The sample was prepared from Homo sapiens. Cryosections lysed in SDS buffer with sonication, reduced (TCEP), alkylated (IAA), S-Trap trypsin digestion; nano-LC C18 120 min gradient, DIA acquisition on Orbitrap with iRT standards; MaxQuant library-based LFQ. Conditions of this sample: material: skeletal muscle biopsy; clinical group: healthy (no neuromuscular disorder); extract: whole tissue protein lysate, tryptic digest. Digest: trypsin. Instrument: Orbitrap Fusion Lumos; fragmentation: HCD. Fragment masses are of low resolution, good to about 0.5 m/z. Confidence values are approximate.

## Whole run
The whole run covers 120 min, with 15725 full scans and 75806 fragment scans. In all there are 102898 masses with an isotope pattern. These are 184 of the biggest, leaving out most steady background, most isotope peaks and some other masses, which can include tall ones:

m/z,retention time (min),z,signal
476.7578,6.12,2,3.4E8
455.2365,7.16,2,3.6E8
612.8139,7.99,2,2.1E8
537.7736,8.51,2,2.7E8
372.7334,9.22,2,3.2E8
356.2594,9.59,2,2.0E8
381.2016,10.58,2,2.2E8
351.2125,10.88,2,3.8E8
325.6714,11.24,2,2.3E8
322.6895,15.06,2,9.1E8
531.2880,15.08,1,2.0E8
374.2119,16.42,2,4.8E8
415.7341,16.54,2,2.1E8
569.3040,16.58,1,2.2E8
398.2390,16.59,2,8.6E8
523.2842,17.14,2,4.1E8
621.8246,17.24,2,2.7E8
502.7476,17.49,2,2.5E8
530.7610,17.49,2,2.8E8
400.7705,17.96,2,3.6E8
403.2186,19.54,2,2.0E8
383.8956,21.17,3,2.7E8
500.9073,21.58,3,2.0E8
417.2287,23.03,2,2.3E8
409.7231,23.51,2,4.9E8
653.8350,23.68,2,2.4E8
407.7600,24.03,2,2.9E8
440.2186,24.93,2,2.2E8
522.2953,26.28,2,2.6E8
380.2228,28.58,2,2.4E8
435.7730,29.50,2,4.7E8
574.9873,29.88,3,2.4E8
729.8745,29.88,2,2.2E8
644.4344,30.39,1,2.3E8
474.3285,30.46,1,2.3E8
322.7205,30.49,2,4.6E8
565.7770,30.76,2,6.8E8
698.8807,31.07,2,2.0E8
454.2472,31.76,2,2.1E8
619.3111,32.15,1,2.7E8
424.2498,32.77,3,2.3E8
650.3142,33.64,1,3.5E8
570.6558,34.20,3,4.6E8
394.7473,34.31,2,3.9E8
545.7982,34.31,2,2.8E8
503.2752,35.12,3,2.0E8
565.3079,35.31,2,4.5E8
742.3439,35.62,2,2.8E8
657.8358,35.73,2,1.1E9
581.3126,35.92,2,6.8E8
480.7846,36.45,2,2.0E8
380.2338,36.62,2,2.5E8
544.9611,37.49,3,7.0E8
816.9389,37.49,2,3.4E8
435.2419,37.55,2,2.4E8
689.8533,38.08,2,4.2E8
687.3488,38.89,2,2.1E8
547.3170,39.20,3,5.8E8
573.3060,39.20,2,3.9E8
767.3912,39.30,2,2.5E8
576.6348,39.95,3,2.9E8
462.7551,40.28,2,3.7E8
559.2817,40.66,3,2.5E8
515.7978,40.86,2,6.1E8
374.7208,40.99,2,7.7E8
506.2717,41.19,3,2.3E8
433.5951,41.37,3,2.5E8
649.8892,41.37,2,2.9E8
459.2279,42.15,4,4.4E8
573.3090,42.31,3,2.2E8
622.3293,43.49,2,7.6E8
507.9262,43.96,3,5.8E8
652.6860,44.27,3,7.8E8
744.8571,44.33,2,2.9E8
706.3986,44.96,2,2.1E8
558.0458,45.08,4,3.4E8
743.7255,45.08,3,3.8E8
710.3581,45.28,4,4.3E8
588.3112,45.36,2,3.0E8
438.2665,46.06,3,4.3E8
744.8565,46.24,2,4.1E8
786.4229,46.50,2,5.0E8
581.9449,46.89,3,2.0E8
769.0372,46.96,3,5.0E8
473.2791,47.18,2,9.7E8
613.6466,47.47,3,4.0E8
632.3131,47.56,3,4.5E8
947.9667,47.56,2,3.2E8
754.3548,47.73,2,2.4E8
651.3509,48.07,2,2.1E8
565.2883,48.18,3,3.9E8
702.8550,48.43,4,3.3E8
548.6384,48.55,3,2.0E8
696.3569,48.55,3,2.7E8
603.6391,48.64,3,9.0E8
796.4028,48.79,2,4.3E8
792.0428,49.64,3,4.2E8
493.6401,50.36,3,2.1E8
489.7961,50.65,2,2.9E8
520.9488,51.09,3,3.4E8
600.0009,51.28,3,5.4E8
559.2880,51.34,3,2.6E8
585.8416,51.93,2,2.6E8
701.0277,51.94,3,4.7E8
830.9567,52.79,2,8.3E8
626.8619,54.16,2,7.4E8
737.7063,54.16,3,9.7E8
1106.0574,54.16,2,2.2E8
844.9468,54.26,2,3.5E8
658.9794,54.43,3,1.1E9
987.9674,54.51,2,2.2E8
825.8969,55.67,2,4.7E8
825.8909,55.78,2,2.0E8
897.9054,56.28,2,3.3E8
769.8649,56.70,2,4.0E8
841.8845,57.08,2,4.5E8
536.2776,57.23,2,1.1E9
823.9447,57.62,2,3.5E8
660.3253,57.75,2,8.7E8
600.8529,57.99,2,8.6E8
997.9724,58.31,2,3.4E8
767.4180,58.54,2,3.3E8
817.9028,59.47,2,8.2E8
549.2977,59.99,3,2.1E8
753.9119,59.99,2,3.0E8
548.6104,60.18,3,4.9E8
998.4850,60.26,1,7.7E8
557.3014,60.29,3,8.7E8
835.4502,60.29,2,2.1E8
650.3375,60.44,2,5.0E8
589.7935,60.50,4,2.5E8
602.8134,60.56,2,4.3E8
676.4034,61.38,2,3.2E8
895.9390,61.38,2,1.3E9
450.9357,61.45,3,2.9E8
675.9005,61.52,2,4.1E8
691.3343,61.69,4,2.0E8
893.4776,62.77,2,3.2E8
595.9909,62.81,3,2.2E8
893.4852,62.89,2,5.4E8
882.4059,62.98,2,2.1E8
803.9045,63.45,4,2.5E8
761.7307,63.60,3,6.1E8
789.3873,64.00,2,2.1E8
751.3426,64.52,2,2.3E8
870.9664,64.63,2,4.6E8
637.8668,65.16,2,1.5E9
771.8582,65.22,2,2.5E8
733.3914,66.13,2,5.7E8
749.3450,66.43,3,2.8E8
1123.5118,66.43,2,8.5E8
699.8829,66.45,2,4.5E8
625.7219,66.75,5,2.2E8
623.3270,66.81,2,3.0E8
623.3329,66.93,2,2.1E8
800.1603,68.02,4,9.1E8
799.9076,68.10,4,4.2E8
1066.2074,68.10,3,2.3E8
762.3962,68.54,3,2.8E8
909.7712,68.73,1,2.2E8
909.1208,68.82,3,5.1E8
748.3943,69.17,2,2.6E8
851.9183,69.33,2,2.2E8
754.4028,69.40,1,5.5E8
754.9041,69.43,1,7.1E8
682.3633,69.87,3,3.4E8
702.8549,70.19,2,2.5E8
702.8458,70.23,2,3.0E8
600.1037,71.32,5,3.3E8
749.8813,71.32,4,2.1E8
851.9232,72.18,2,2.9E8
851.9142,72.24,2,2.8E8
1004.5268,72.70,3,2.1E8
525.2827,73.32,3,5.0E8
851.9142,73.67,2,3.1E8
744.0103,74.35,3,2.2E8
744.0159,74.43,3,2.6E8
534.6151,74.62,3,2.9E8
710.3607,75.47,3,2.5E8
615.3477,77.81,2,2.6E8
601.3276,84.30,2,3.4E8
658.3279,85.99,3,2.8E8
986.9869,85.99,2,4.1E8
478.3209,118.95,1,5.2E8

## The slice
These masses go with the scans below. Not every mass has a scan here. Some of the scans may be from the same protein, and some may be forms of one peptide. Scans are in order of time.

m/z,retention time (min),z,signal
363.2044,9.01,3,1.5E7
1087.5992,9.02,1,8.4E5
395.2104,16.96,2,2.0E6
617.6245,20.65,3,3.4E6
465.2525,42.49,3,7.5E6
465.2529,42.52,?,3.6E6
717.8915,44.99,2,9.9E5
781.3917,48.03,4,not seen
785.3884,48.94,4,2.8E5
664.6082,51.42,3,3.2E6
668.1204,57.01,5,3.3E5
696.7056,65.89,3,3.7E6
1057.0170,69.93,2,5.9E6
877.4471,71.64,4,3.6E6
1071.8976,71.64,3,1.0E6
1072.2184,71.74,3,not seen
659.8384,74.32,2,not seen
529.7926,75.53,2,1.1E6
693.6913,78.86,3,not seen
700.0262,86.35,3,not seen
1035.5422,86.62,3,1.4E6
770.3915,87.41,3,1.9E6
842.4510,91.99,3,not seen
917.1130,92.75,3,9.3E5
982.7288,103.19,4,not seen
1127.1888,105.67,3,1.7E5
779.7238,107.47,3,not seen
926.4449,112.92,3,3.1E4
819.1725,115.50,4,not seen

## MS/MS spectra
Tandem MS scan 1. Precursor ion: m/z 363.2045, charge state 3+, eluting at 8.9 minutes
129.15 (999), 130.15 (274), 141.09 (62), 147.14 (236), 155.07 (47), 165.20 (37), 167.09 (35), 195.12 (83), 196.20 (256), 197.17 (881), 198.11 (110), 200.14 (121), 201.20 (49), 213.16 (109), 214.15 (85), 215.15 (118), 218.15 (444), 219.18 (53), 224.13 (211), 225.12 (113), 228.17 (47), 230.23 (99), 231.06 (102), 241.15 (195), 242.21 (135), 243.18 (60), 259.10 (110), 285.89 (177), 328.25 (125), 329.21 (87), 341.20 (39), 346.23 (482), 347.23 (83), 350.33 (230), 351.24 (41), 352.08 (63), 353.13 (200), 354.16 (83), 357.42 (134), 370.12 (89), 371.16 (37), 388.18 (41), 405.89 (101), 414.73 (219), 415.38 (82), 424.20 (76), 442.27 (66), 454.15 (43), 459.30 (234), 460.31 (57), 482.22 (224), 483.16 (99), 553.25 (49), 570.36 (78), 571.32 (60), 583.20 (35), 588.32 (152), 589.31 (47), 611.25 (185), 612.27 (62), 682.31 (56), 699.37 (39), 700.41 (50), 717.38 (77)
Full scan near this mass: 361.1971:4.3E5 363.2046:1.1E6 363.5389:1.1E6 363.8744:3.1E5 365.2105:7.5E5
What each peak is:
ion	m/z
y1-H2O	129.15
y1	147.14
a2	231.06
b2-H2O	241.15
b2 or y4++	259.10
prec-H2O+++	357.42
b3-NH3 or y3-H2O	370.12
y3	388.18
b7-H2O++	405.89
b7++	414.73
y7++	415.38
y5	588.32
y5 13C	589.31
b6-H2O	682.31
b6	700.41
Proposed sequence: EEKLAEQLK (0.98)

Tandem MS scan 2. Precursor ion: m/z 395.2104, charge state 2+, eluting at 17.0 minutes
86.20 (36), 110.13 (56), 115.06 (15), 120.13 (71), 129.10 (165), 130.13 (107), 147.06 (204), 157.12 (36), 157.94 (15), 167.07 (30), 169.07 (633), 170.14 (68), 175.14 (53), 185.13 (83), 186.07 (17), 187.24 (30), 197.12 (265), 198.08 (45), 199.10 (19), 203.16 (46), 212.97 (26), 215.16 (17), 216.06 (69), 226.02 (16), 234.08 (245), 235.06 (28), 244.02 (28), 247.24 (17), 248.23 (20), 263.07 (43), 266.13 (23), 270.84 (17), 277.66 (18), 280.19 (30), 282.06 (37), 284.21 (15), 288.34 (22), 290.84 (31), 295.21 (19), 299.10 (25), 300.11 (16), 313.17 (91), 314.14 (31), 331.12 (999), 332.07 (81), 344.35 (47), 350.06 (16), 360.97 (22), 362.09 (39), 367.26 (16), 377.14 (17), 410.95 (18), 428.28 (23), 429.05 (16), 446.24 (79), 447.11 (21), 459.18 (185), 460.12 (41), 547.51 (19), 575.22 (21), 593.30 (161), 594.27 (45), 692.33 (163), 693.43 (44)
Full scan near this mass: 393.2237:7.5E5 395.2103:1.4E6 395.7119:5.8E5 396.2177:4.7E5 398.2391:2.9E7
What each peak is:
ion	m/z
immonium F	120.13
y1-H2O	129.10
y1	147.06
a2	169.07
b2	197.12
y2-H2O	216.06
y2	234.08
y3-H2O	313.17
y3	331.12
y4-H2O	428.28
y4	446.24
y4 13C	447.11
b4	459.18
b4 13C	460.12
y5-H2O	575.22
y5	593.30
y5 13C	594.27
y6	692.33
y6 13C	693.43
Proposed sequence: PVFDPSK (0.90); else SRSQSPK (0.05)

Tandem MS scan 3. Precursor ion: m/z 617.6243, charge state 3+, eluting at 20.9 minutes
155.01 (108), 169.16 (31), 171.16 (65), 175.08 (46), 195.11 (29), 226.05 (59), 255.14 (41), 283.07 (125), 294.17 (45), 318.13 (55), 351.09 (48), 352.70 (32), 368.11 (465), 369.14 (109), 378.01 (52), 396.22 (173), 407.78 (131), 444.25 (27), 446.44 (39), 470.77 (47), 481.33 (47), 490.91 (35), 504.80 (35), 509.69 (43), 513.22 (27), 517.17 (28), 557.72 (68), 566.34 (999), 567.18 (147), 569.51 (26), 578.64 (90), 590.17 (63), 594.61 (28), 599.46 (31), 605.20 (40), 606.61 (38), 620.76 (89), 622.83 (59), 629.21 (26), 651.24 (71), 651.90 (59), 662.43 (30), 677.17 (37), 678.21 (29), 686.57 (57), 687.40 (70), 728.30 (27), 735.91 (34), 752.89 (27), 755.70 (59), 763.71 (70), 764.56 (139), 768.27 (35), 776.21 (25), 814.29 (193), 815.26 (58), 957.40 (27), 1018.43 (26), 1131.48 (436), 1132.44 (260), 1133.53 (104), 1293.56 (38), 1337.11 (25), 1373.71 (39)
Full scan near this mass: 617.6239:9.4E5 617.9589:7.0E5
What each peak is: no assignments
Proposed sequence: unknown

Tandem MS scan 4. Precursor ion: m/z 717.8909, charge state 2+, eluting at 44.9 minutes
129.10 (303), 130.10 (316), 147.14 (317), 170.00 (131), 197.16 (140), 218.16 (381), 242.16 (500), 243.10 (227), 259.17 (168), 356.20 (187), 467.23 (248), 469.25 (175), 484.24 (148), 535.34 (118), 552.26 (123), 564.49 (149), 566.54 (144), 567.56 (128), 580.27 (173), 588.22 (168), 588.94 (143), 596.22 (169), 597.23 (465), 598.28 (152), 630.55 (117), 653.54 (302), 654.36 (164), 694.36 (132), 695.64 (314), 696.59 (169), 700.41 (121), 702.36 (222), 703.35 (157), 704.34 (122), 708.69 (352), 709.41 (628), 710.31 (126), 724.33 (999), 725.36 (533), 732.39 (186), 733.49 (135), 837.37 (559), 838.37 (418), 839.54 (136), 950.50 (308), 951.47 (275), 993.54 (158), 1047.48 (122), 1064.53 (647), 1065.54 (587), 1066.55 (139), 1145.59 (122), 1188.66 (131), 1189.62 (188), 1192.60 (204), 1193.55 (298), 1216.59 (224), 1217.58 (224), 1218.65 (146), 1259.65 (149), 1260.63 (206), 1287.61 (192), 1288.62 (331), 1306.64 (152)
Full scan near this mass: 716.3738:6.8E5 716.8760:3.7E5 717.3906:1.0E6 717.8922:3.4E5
What each peak is:
ion	m/z
y1-H2O	129.10
y1-NH3	130.10
y1	147.14
y3-H2O or b6++	356.20
b4-H2O	467.23
b5-H2O	580.27
b6-NH3	694.36
prec-H2O++	708.69
y6	724.33
y6 13C	725.36
y7	837.37
y8	950.50
a11	1260.63
b11	1288.62
y11	1306.64
Proposed sequence: QSLRIIAQC[Trioxidation]LNK (0.85); else other (0.15)

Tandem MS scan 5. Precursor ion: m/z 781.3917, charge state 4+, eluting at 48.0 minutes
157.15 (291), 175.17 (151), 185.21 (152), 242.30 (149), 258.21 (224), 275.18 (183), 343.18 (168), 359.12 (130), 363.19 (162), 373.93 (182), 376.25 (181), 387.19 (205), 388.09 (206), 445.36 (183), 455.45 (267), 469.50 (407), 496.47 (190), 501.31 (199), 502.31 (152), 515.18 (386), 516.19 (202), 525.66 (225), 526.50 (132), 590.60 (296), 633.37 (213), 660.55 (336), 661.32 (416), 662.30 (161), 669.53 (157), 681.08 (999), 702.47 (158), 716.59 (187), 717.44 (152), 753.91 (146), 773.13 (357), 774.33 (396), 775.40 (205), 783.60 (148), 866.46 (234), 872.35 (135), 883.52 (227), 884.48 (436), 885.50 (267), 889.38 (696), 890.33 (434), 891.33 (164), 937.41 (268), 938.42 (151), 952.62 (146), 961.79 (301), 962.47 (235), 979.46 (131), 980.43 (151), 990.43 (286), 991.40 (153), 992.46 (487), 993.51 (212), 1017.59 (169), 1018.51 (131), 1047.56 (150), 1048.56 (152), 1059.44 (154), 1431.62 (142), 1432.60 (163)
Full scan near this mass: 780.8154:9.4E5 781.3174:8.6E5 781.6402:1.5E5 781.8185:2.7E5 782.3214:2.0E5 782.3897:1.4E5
What each peak is:
ion	m/z
a2	157.15
b2	185.21
y2	275.18
y3	376.25
b4	387.19
y8++	445.36
b8++	469.50
b6	661.32
b6 13C	662.30
b12++	669.53
b7	774.33
b7 13C	775.40
y8-NH3	872.35
y16-H2O++	884.48
y8	889.38
y8 13C	890.33
b8	937.41
b8 13C	938.42
y26+++	980.43
y9	990.43
y9 13C	991.40
b18++	1017.59
y13	1431.62
Proposed sequence: ALSDHHIYLEGTLLKPNMVTPGHAC[Trioxidation]TQK (0.85); else other (0.15)

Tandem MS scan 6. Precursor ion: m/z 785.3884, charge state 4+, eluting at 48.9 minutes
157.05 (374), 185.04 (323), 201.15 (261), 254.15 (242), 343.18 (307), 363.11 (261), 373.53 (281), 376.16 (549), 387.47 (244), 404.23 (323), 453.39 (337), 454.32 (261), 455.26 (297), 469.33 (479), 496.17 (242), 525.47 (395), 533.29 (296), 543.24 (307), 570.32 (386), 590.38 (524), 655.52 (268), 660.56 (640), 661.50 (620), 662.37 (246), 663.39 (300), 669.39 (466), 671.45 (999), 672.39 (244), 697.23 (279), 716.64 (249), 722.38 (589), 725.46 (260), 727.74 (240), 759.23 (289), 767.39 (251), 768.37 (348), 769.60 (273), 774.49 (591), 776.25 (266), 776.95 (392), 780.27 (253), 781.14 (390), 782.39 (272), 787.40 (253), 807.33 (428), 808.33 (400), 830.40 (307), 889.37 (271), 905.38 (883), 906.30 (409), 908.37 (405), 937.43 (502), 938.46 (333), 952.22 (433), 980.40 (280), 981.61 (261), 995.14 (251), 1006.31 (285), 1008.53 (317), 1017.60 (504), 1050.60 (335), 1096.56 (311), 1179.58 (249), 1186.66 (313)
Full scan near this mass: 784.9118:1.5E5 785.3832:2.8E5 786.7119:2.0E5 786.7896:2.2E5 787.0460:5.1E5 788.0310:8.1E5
Relative to scan 5, the neutral mass is about 15.99 Da heavier. The peaks in common include scan 5's b2, b7, b8, b8++, b12++, b18++ and y3. Shifted by that mass, divided by the ion's charge: that scan's y8 to 905.38, y8++ to 453.39, y9 to 1006.31.
What each peak is:
ion	m/z
a2	157.05
b2	185.04
b3-H2O	254.15
y3	376.16
y8++	453.39
b8++	469.33
b10++	590.38
b12++	669.39
y19+++	697.23
b7	774.49
prec-H2O++++	781.14
y8	905.38
y8 13C	906.30
b8	937.43
b8 13C	938.46
y17++ or b17++	952.22
y18++	980.40
y9	1006.31
b18++	1017.60
b9	1050.60
b10	1179.58
Proposed sequence: ALSDHHIYLEGTLLKPNMVTP[Oxidation]GHAC[Trioxidation]TQK (0.90)

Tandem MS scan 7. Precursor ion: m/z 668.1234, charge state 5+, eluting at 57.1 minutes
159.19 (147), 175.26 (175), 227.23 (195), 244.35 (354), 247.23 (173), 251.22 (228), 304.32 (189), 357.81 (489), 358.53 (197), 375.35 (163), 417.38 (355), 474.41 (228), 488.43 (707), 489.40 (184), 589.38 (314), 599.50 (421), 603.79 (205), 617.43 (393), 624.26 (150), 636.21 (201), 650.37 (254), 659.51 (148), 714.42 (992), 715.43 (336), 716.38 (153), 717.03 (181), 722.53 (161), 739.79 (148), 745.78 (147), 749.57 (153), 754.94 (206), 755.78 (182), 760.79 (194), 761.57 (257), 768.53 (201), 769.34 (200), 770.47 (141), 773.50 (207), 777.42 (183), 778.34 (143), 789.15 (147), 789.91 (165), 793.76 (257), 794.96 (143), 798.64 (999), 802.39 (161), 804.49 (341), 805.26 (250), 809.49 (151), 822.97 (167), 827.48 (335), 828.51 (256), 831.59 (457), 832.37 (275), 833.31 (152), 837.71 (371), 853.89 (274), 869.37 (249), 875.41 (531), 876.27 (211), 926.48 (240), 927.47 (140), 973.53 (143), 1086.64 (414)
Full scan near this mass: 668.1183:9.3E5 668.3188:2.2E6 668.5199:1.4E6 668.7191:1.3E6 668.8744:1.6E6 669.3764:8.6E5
What each peak is: no assignments
Proposed sequence: unknown

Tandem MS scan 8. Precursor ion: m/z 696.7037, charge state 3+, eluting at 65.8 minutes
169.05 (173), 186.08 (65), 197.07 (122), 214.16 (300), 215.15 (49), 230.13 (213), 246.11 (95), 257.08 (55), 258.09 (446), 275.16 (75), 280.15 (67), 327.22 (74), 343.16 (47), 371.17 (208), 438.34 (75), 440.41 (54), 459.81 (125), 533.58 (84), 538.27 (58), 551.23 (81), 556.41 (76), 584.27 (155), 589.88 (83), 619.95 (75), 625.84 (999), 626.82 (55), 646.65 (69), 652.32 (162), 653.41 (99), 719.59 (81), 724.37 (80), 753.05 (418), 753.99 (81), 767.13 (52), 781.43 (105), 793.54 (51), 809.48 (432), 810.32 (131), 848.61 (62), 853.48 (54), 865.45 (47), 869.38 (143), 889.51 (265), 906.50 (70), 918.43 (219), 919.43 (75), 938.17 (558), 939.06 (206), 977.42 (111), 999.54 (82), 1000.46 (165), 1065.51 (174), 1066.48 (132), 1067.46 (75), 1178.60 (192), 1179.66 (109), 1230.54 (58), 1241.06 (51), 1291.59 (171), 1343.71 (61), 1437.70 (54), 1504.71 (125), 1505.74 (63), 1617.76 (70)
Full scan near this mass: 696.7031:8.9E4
What each peak is:
ion	m/z
a2	186.08
b2-NH3	197.07
b2	214.16
y2-H2O	257.08
y2-NH3	258.09
y2	275.16
y3	438.34
y7++	459.81
y4	551.23
b5	584.27
y9++	589.88
y16+++	625.84
y10++	646.65
y5	652.32
y12++	724.37
y13++	753.05
y6	781.43
y14++	809.48
y15++	889.51
y7	918.43
y7 13C	919.43
y16++	938.17
y8	1065.51
y8 13C	1066.48
y9	1178.60
y9 13C	1179.66
y10	1291.59
y13	1504.71
y13 13C	1505.74
y14	1617.76
Proposed sequence: VNPC[Carbamidomethyl]IGGVILFHETLYQK (0.99)

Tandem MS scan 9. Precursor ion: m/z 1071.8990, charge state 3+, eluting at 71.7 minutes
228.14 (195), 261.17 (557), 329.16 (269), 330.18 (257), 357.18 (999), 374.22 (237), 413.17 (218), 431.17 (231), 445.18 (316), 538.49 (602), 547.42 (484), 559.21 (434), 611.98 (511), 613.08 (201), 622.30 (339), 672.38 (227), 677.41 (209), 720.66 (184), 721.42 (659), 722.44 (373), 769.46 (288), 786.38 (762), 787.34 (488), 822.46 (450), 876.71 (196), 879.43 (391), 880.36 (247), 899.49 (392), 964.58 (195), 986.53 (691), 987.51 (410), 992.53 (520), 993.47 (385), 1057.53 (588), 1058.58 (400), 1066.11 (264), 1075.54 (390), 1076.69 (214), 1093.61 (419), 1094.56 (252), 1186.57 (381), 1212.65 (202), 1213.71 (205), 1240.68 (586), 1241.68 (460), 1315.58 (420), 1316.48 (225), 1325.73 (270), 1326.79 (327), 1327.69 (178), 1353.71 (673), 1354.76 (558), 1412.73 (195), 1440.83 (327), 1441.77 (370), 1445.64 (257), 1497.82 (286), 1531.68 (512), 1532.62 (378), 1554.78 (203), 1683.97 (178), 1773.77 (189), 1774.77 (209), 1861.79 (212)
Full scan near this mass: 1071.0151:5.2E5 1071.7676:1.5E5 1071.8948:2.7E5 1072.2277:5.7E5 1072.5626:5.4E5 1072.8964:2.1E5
What each peak is:
ion	m/z
y2	261.17
a3	329.16
b3	357.18
y3	374.22
b9-H2O++	431.17
y4	445.18
b11++	547.42
y5	559.21
b6	622.30
y6	672.38
b13++	677.41
b7	721.42
b7 13C	722.44
y7	786.38
y7 13C	787.34
b8	822.46
b18-H2O++	876.71
b9	879.43
b9 13C	880.36
y8	899.49
a10	964.58
y9	986.53
b10	992.53
b10 13C	993.47
y10	1057.53
y10 13C	1058.58
prec-H2O+++	1066.11
b11-H2O	1075.54
b11-H2O 13C	1076.69
b11	1093.61
b11 13C	1094.56
y11	1186.57
a12	1212.65
b12	1240.68
b12 13C	1241.68
y12	1315.58
y12 13C	1316.48
a13	1325.73
b13	1353.71
b13 13C	1354.76
a14	1412.73
b14	1440.83
b14 13C	1441.77
b15	1497.82
y14	1531.68
y14 13C	1532.62
b16	1554.78
y17	1773.77
y17 13C	1774.77
Proposed sequence: RTVPPAVTGITFLSGGQSEEEASINLNAINK (0.99)

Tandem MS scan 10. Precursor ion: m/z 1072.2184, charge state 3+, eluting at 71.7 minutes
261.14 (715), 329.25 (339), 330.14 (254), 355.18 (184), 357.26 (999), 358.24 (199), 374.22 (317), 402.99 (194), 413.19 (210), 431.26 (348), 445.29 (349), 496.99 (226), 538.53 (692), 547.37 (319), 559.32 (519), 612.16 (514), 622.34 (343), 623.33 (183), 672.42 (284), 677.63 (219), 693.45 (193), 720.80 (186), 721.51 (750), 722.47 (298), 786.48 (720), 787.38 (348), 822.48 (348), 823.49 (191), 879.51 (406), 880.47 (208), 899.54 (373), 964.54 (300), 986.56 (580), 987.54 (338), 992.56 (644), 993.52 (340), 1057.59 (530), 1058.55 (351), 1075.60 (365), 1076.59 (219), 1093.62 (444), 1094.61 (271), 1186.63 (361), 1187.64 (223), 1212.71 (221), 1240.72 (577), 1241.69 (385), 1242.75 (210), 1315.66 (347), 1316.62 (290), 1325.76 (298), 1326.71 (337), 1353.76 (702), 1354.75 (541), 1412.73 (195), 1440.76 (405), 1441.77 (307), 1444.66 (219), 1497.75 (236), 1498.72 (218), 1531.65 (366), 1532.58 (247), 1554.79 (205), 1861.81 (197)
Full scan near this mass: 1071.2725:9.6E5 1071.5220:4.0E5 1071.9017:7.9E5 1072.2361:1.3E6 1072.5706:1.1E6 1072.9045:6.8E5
What each peak is:
ion	m/z
y2	261.14
a3	329.25
b3	357.26
b3 13C	358.24
y3	374.22
y4	445.29
b10++	496.99
b11++	547.37
y5	559.32
b6	622.34
b6 13C	623.33
y6	672.42
b13++	677.63
a7	693.45
b14++	720.80
b7	721.51
b7 13C	722.47
y7	786.48
y7 13C	787.38
b8	822.48
b8 13C	823.49
b9	879.51
b9 13C	880.47
y8	899.54
y9	986.56
y9 13C	987.54
b10	992.56
b10 13C	993.52
y10	1057.59
y10 13C	1058.55
b11-H2O	1075.60
b11	1093.62
b11 13C	1094.61
y11	1186.63
y11 13C	1187.64
a12	1212.71
b12	1240.72
b12 13C	1241.69
y12	1315.66
y12 13C	1316.62
a13	1325.76
b13	1353.76
b13 13C	1354.75
b14	1440.76
b14 13C	1441.77
y13	1444.66
b15	1497.75
b15 13C	1498.72
y14	1531.65
y14 13C	1532.58
b16	1554.79
y18	1861.81
Proposed sequence: RTVPPAVTGITFLSGGQ[Deamidated]SEEEASINLNAINK (0.50); else RTVPPAVTGITFLSGGQSEEEASINLNAINK at M+1 (0.35); else other (0.15)

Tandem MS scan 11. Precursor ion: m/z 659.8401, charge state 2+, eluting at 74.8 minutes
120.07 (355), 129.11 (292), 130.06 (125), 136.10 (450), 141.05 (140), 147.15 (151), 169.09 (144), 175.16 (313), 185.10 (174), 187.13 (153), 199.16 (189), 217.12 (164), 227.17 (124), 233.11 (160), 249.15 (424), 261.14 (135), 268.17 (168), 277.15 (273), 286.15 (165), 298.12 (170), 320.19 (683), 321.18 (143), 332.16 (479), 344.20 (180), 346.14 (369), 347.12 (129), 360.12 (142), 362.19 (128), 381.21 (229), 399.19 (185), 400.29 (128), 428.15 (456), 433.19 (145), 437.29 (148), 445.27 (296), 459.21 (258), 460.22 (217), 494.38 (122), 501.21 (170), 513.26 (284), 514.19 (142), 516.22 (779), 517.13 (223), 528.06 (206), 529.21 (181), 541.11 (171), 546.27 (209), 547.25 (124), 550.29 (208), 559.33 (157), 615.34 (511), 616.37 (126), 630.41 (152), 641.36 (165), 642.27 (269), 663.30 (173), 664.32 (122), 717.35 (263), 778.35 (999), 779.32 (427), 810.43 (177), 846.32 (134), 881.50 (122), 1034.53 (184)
What each peak is:
ion	m/z
y1-H2O	129.11
immonium Y	136.10
y1	147.15
a2	249.15
b2	277.15
y3	332.16
b3	428.15
y4	445.27
y5	516.22
y5 13C	517.13
b4	541.11
y6	615.34
y6 13C	616.37
y7	778.35
y7 13C	779.32
Proposed sequence: LYC[Trioxidation]IYVAIGQK (0.90)

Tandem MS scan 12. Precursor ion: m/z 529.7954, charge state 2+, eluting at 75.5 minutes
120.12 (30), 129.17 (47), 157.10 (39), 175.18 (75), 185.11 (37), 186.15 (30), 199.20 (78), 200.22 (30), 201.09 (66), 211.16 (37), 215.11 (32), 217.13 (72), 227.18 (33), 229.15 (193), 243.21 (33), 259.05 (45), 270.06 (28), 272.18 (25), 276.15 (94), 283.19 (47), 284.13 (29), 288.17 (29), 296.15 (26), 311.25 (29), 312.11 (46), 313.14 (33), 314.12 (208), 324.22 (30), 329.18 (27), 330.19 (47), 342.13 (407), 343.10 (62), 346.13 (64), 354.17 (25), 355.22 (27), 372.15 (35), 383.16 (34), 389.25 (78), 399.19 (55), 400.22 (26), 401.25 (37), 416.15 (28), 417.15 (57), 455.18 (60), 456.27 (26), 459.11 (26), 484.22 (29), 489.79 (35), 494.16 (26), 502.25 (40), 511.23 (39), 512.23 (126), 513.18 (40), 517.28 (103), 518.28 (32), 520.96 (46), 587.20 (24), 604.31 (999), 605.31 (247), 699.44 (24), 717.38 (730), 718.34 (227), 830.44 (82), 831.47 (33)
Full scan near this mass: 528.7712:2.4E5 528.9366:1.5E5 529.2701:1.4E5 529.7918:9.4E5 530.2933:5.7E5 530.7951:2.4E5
What each peak is:
ion	m/z
a2	201.09
b2	229.15
a3	314.12
b3-H2O	324.22
b3	342.13
y3-NH3	372.15
y3	389.25
b4	455.18
b4 13C	456.27
y5	604.31
y5 13C	605.31
y6-H2O	699.44
y6	717.38
y6 13C	718.34
y7	830.44
y7 13C	831.47
Proposed sequence: NNLLNTKLE (0.95)

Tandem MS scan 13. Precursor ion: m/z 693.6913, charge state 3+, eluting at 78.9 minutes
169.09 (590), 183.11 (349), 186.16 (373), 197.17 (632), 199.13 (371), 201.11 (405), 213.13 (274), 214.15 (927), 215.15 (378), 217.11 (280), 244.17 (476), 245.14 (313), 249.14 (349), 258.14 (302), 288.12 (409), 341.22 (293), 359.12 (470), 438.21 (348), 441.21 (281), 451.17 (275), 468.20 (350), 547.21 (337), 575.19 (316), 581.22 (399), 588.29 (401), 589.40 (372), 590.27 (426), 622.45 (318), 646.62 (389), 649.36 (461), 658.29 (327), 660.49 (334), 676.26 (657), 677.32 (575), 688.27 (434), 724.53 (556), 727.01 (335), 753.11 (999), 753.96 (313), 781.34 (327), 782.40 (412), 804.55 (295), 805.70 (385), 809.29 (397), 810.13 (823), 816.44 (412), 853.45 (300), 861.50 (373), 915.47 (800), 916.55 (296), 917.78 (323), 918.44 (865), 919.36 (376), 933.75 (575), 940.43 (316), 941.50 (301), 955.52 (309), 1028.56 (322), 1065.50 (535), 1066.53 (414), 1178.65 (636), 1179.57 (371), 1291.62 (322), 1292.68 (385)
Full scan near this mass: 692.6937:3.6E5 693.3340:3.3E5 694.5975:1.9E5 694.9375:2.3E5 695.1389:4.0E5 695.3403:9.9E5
Against scan 8, this peptide measures about 9.04 Da lighter. Recurring here: that scan's y7, y8, y9, y10, y10++, y12++, y13++ and y14++. Moved by the same mass, divided by the ion's charge: that scan's b5 to 575.19, y16++ to 933.75.
What each peak is:
ion	m/z
a2	186.16
b2	214.15
y3	438.21
b9++	451.17
b5	575.19
b11++	581.22
y9++ or y15+++	590.27
y10++	646.62
y12++	724.53
y13++	753.11
y6	781.34
y14++	809.29
y7	918.44
y7 13C	919.36
y16++	933.75
y8	1065.50
y8 13C	1066.53
y9	1178.65
y9 13C	1179.57
y10	1291.62
Proposed sequence: VNPC[Trioxidation]IGGVILFHETLYQK (0.85); else other (0.15)

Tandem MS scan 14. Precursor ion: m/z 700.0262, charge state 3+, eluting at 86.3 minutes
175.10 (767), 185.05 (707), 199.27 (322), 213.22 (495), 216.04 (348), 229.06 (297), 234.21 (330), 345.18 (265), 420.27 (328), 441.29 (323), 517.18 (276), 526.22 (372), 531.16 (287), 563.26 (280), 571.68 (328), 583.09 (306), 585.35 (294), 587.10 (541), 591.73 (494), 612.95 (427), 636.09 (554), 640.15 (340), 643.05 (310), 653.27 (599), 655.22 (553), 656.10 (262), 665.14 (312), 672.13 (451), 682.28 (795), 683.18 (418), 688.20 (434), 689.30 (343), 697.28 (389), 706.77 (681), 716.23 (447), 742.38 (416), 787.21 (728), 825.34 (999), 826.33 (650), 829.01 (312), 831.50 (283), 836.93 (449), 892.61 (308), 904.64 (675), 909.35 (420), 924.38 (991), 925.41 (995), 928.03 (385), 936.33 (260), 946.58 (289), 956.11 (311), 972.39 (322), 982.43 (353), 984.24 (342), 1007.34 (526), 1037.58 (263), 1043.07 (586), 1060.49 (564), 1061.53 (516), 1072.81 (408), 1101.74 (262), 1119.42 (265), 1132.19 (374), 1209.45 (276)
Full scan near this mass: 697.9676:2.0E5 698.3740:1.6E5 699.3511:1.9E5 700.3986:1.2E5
What each peak is:
ion	m/z
a2	185.05
y2	234.21
y3	420.27
b4	441.29
b10++	531.16
y5	697.28
y6	825.34
y6 13C	826.33
y14++	829.01
y7	924.38
y8	1037.58
b10	1060.49
Proposed sequence: VLLDAGFTNELVQNYWSK at M+1 (0.90)

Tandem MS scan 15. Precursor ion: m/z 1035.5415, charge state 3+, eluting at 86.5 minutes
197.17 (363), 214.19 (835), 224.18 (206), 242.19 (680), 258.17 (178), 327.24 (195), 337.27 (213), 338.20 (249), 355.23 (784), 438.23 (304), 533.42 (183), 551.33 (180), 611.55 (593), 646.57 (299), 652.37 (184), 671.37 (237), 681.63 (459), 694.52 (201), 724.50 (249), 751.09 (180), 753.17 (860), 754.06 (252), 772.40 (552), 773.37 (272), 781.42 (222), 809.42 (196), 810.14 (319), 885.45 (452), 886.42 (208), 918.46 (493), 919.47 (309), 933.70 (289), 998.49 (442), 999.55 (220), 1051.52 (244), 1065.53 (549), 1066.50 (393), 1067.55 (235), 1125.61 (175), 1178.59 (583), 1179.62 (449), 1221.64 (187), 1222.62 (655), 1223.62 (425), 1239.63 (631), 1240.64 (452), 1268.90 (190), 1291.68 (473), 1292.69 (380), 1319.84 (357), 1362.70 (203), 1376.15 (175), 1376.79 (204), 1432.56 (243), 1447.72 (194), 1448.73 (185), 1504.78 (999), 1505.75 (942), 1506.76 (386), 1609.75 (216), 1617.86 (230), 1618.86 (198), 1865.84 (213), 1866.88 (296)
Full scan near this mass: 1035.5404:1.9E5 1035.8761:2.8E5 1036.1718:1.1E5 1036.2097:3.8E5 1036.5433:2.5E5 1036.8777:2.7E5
Compared with scan 13, this peptide measures about 1025.55 Da heavier. Shared peaks include scan 13's y8, y9, y10, y10++, y12++, y13++, y14++ and y16++. Moved by the same mass: that scan's b2 to 1239.63 (b11 here).
What each peak is:
ion	m/z
a2	214.19
b2-H2O	224.18
b2	242.19
y2-NH3	258.17
a3	327.24
b3-H2O	337.27
b3-NH3	338.20
b3	355.23
y3	438.23
y8++	533.42
y4	551.33
y10++	646.57
y5	652.37
y12++	724.50
y13++	753.17
y6	781.42
y14++	809.42
y15++	885.45
y7	918.46
y7 13C	919.47
y16++	933.70
y8	1065.53
y8 13C	1066.50
b10	1125.61
y9	1178.59
y9 13C	1179.62
b11-H2O	1221.64
b11-NH3	1222.62
b11-NH3 13C	1223.62
b11	1239.63
b11 13C	1240.64
y22++ or b23-H2O++	1268.90
y10	1291.68
y10 13C	1292.69
y24++	1376.15
y25++	1432.56
y12	1447.72
y12 13C	1448.73
y13	1504.78
y13 13C	1505.75
y14	1617.86
y14 13C	1618.86
y16	1865.84
y16 13C	1866.88
Proposed sequence: QLLLTADDRVNPC[Trioxidation]IGGVILFHETLYQK (0.90)

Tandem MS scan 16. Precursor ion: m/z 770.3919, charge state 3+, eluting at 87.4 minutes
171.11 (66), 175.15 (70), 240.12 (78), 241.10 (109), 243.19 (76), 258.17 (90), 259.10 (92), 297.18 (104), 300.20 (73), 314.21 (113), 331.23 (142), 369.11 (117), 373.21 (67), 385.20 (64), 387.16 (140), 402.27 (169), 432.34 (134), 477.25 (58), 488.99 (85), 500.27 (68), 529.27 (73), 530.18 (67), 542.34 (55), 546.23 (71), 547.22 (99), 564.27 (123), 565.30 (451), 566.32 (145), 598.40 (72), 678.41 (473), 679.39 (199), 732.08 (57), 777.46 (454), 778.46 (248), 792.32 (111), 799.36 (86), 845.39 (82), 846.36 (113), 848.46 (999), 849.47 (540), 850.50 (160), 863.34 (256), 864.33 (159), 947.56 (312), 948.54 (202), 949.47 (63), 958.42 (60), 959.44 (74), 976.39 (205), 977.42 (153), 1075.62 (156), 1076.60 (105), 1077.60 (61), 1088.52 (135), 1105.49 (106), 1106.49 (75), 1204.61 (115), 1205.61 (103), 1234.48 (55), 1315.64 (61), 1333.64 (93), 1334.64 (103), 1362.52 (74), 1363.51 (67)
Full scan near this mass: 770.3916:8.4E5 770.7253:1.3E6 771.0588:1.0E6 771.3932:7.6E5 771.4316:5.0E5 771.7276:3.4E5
What each peak is:
ion	m/z
y1	175.15
b3-NH3	297.18
b3 or y3-NH3	314.21
y3	331.23
y4-NH3	385.20
y4	402.27
b8++	432.34
b4	477.25
y10-H2O++	529.27
b5-H2O	546.23
b5-NH3 or y5-H2O	547.22
b5	564.27
y5	565.30
y5 13C	566.32
y6	678.41
y6 13C	679.39
y7	777.46
y7 13C	778.46
b7	792.32
b8-H2O	845.39
b8-NH3	846.36
y8	848.46
y8 13C	849.47
b8	863.34
b8 13C	864.33
y9	947.56
y9 13C	948.54
b9-H2O	958.42
b9-NH3	959.44
b9	976.39
b9 13C	977.42
y10	1075.62
y10 13C	1076.60
b10-NH3	1088.52
b10	1105.49
b10 13C	1106.49
y11	1204.61
y11 13C	1205.61
b11	1234.48
y12-H2O	1315.64
y12	1333.64
b12	1362.52
b12 13C	1363.51
Proposed sequence: QGQYSPMAIEEQVAVIYAGVR (0.99)

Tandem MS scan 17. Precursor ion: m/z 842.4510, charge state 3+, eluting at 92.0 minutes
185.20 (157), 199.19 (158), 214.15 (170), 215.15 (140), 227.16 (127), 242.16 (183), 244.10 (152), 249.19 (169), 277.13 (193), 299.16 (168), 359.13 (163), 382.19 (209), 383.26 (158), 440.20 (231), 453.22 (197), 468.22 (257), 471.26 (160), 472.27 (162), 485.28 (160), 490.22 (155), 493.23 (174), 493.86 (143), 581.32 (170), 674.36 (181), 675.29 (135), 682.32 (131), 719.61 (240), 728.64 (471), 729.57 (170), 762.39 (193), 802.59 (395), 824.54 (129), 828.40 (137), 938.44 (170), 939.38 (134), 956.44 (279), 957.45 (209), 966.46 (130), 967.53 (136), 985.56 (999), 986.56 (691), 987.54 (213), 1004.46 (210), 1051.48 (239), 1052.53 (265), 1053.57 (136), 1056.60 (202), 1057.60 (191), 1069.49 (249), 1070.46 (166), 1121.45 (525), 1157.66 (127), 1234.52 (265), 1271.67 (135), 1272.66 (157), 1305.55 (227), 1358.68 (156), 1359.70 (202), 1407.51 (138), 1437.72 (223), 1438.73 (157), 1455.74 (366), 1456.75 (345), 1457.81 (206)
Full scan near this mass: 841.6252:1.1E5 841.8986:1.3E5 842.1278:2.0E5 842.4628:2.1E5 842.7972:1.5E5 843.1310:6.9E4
What each peak is:
ion	m/z
a2	214.15
b2	242.16
b3	299.16
y3-H2O	359.13
b4-NH3	468.22
y4-H2O	472.27
b4	485.28
y4	490.22
y9++	493.23
b5-NH3	581.32
y6	674.36
b6-NH3	682.32
y15++	728.64
b7	828.40
b8-H2O	938.44
b8	956.44
b8 13C	957.45
y9-H2O	967.53
y9	985.56
y9 13C	986.56
b9-H2O	1051.48
b9-NH3	1052.53
b9-NH3 13C	1053.57
y10	1056.60
b9	1069.49
b9 13C	1070.46
y11	1157.66
y13	1271.67
y14	1358.68
y15-H2O	1437.72
y15-H2O 13C	1438.73
y15	1455.74
y15 13C	1456.75
Proposed sequence: QIGWLTEQLPSGGTAPTLALLTEK at M+1 (0.60); else QIGWLTEQ[Deamidated]LPSGGTAPTLALLTEK (0.20); else other (0.20)

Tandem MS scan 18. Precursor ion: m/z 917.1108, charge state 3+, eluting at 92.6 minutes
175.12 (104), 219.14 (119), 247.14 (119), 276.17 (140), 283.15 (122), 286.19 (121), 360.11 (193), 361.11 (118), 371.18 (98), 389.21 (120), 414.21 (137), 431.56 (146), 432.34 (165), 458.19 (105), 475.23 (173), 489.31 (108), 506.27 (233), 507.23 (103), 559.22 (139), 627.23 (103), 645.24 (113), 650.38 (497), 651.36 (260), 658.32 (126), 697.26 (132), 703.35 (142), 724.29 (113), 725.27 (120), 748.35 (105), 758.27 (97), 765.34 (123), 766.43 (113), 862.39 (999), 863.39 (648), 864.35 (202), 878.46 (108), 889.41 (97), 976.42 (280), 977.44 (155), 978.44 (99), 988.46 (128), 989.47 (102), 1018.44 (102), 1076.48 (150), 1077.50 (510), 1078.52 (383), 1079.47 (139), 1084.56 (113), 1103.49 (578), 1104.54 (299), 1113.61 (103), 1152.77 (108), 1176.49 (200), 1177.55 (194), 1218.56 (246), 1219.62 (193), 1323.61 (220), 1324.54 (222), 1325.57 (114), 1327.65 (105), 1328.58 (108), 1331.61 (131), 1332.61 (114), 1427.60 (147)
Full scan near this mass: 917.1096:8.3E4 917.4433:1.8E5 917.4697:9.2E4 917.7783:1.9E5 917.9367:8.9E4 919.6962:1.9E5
What each peak is:
ion	m/z
y1	175.12
a2	283.15
y4	506.27
y4 13C	507.23
y6	650.38
y6 13C	651.36
b6	724.29
y7-NH3	748.35
y7	765.34
y8	862.39
y8 13C	863.39
b15-H2O++	878.46
y9	976.42
y9 13C	977.44
y10	1077.50
y10 13C	1078.52
b20-H2O++	1113.61
y11	1176.49
y12	1323.61
y12 13C	1324.54
b11	1327.65
b11 13C	1328.58
Proposed sequence: YFKPGMPFDLMVFVTNPDGSPAYR (0.99)

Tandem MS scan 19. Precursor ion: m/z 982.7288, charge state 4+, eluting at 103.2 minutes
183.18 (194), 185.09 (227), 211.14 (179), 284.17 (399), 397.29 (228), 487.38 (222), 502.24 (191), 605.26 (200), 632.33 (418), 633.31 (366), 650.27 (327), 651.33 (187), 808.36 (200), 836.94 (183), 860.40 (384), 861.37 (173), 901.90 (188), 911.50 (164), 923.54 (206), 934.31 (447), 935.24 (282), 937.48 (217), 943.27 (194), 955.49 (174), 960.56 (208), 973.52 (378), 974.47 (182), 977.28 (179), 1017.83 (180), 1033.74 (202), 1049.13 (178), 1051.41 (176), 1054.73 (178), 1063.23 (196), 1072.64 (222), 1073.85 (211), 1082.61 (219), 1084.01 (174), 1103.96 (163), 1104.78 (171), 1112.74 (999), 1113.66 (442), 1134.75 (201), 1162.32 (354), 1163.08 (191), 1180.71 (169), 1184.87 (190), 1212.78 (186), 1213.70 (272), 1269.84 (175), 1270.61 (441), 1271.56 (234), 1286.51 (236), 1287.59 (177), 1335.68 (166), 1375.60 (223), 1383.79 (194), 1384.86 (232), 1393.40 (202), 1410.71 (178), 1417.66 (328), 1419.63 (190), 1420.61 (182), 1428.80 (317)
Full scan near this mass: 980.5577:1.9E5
What each peak is:
ion	m/z
y2	284.17
y3	397.29
b9++	487.38
b6-H2O	632.33
b6	650.27
b8	860.40
b8 13C	861.37
y8	934.31
y8 13C	935.24
b9-H2O	955.49
b9	973.52
b9 13C	974.47
y18++	1033.74
b10	1072.64
y19++	1084.01
y20++	1112.74
y21++	1162.32
y22++	1212.78
y11	1286.51
y11 13C	1287.59
y24++	1335.68
y25-H2O++	1383.79
y12	1417.66
b27++	1428.80
Proposed sequence: QTYSGIPIIVANMDTVGTFEMAAVMSQHSMFTAIHK at M+1 (0.75); else QTYSGIPIIVAN[Deamidated]MDTVGTFEMAAVMSQHSMFTAIHK (0.05); else other (0.20)

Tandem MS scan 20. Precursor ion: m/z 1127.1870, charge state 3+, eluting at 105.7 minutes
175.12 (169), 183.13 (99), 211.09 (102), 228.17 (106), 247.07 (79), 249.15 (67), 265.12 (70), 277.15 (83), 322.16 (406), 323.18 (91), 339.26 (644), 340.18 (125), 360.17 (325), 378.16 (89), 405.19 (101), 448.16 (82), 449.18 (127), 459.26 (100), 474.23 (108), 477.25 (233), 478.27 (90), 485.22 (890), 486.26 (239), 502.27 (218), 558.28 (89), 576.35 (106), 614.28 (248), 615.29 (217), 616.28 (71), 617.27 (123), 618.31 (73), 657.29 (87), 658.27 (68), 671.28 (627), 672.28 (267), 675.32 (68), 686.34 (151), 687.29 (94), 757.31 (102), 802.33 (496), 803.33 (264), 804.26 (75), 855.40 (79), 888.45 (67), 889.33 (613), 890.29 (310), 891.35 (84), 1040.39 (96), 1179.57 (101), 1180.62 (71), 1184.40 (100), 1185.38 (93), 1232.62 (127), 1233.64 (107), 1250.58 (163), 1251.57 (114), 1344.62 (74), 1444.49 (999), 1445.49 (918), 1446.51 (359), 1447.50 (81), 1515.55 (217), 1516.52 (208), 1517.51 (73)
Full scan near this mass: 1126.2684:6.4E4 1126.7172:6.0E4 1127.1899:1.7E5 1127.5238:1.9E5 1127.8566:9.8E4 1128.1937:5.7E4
What each peak is:
ion	m/z
y1	175.12
b2-H2O	247.07
b2	265.12
y2	322.16
b3-H2O	360.17
b3	378.16
b4-H2O	459.26
b4	477.25
b4 13C	478.27
y3	485.22
y3 13C	486.26
b5-H2O	558.28
b5	576.35
y4	614.28
y5	671.28
y5 13C	672.28
y6	802.33
y6 13C	803.33
b9-H2O	888.45
y7	889.33
y7 13C	890.29
y8	1040.39
b12	1179.57
b12 13C	1180.62
y10	1184.40
y10 13C	1185.38
b13-H2O	1232.62
b13-H2O 13C	1233.64
b13	1250.58
b13 13C	1251.57
y12	1444.49
y12 13C	1445.49
y13	1515.55
y13 13C	1516.52
Proposed sequence: YTIVVSATASDAAPLQYLAPYSGC[Trioxidation]SMGEYFR (0.90)

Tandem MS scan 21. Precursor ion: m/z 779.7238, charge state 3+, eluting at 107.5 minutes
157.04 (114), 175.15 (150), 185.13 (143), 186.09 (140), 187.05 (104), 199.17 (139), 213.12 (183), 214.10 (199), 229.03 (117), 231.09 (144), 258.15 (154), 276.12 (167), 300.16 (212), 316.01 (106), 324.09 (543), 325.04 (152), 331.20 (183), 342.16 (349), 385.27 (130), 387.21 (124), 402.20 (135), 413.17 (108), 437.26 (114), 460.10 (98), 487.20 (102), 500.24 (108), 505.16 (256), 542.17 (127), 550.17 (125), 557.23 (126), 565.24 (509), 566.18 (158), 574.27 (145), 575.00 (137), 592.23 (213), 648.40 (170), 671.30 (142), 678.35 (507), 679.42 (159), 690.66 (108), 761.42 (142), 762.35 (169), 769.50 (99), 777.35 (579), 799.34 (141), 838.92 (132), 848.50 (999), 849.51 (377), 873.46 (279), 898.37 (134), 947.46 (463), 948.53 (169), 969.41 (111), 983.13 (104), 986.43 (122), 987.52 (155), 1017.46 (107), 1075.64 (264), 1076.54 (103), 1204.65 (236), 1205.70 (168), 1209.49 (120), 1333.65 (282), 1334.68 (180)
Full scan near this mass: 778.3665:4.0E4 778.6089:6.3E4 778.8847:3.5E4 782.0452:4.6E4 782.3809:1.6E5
Relative to scan 16, the neutral mass is about 28.00 Da heavier. The peaks in common include scan 16's y5, y6, y7, y8, y9, y10, y11 and y12. Shifted by that mass: that scan's b4 to 505.16, b5 to 592.23.
What each peak is:
ion	m/z
b1	157.04
y1	175.15
b2	214.10
b3-H2O	324.09
y3	331.20
b3	342.16
y4	402.20
b4-H2O	487.20
b4	505.16
y5	565.24
y5 13C	566.18
b5-H2O	574.27
b5	592.23
b6-H2O	671.30
y6	678.35
y6 13C	679.42
y7	777.35
y8	848.50
y8 13C	849.51
y16++	873.46
y9	947.46
y9 13C	948.53
b9-H2O	986.43
y10	1075.64
y10 13C	1076.54
y11	1204.65
y11 13C	1205.70
y12	1333.65
y12 13C	1334.68
Proposed sequence: [Formyl]-QGQYSPMAIEEQVAVIYAGVR (0.85); else other (0.15)

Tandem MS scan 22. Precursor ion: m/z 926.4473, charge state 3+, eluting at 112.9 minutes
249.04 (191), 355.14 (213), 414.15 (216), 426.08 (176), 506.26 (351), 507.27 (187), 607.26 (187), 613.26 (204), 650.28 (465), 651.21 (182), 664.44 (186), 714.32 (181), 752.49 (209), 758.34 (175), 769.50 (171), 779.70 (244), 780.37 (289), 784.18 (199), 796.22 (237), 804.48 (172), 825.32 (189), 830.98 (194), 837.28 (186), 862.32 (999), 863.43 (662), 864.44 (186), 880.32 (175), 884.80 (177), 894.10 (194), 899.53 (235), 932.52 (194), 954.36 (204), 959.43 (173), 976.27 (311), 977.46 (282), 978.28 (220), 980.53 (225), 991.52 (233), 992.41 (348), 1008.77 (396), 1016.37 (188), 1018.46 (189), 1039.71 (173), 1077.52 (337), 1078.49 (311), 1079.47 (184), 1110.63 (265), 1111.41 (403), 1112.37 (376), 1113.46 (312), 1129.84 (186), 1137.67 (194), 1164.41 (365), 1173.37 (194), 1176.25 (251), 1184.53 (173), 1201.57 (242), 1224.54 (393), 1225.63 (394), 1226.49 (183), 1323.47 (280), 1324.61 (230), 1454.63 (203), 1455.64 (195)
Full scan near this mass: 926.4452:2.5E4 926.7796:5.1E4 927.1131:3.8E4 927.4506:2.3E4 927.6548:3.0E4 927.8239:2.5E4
What each peak is:
ion	m/z
y4	506.26
y6	650.28
y6 13C	651.21
y8	862.32
y8 13C	863.43
y9-NH3	959.43
y9	976.27
y10	1077.52
b9	1111.41
b21-H2O++ or y11	1176.25
b10	1224.54
y12	1323.47
y12 13C	1324.61
b12	1454.63
b12 13C	1455.64
Proposed sequence: [Formyl]-YFKPGMPFDLMVFVTNPDGSPAYR (0.35); else other (0.65)

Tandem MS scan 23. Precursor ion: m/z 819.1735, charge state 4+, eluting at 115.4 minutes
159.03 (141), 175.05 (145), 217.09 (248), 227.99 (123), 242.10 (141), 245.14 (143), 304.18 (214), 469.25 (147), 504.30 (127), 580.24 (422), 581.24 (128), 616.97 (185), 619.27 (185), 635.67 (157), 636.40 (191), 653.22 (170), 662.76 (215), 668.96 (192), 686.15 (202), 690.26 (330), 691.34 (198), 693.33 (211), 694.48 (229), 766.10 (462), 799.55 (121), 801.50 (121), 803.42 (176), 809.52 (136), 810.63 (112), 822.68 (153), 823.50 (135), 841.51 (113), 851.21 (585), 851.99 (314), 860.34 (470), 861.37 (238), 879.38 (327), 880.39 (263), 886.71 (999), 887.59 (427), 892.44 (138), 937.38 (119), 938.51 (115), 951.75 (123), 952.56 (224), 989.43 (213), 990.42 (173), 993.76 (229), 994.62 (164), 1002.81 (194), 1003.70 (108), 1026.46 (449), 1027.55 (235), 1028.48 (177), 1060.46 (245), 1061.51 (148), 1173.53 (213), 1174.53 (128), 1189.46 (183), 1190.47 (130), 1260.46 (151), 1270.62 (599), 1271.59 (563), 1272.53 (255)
What each peak is:
ion	m/z
immonium W	159.03
y1	175.05
y3++	217.09
y2	304.18
y4	580.24
y4 13C	581.24
b19+++	668.96
y5	693.33
b14++	766.10
b15++	822.68
b16++	851.21
y6	879.38
b17++	886.71
b8	892.44
b19++	1002.81
y7	1026.46
y7 13C	1027.55
y8	1173.53
y8 13C	1174.53
y9	1270.62
y9 13C	1271.59
Proposed sequence: LLNHIMAVTTHALDLGAMTPFFWLFEER (0.99)

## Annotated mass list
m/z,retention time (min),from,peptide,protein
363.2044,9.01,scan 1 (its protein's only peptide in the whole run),EEKLAEQLK,NBPF1 (or a close relative) (rests on one peptide)
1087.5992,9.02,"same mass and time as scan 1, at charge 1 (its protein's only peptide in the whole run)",EEKLAEQLK,NBPF1 (or a close relative) (rests on one peptide)
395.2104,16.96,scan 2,PVFDPSK,-
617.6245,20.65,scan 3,unlabelled,-
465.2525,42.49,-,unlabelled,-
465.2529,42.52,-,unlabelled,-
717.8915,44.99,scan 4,QSLRIIAQC[Trioxidation]LNK,NDUFS2
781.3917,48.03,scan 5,ALSDHHIYLEGTLLKPNMVTPGHAC[Trioxidation]TQK,ALDOA
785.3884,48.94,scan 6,ALSDHHIYLEGTLLKPNMVTP[Oxidation]GHAC[Trioxidation]TQK,ALDOA
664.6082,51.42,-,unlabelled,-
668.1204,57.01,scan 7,unlabelled,-
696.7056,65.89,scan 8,VNPC[Carbamidomethyl]IGGVILFHETLYQK,ALDOA
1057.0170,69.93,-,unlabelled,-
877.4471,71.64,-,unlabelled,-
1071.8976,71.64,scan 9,RTVPPAVTGITFLSGGQSEEEASINLNAINK,ALDOA
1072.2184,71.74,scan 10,RTVPPAVTGITFLSGGQ[Deamidated]SEEEASINLNAINK (modification uncertain),ALDOA
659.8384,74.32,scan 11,LYC[Trioxidation]IYVAIGQK,ATP5F1A
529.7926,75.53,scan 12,NNLLNTKLE,SCAF11
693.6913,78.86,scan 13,VNPC[Trioxidation]IGGVILFHETLYQK,ALDOA
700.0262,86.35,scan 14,VLLDAGFTNELVQNYWSK at M+1,CACNA2D1
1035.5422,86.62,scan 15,QLLLTADDRVNPC[Trioxidation]IGGVILFHETLYQK,ALDOA
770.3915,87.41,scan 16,QGQYSPMAIEEQVAVIYAGVR,ATP5F1A
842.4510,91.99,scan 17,QIGWLTEQLPSGGTAPTLALLTEK at M+1 (uncertain),"SNTA1, if the peptide is right"
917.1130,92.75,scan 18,YFKPGMPFDLMVFVTNPDGSPAYR,C3
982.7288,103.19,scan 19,QTYSGIPIIVANMDTVGTFEMAAVMSQHSMFTAIHK at M+1 (modification uncertain),GMPR
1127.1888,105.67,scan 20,YTIVVSATASDAAPLQYLAPYSGC[Trioxidation]SMGEYFR,ATP5F1A
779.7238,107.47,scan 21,[Formyl]-QGQYSPMAIEEQVAVIYAGVR,ATP5F1A
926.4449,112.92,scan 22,[Formyl]-YFKPGMPFDLMVFVTNPDGSPAYR (only a guess),"C3, if the peptide is right"
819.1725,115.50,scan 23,LLNHIMAVTTHALDLGAMTPFFWLFEER,NDUFS2

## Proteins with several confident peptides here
- Scans 4 and 23: 2 peptides of NADH dehydrogenase [ubiquinone] iron-sulfur protein 2, mitochondrial (NDUFS2, O75306). These scans cover residues 180-207 and 339-350 of its 463 residues.
- Scans 5, 6, 8, 9, 10, 13 and 15: 4 peptides of Fructose-bisphosphate aldolase A (ALDOA, P04075). These scans cover residues 61-87, 216-243 and 259-289 of its 364 residues.
- Scans 11, 16, 20 and 21: 3 peptides of ATP synthase F(1) complex subunit alpha, mitochondrial (ATP5F1A, P25705). These scans cover residues 242-252, 271-301 and 473-493 of its 553 residues.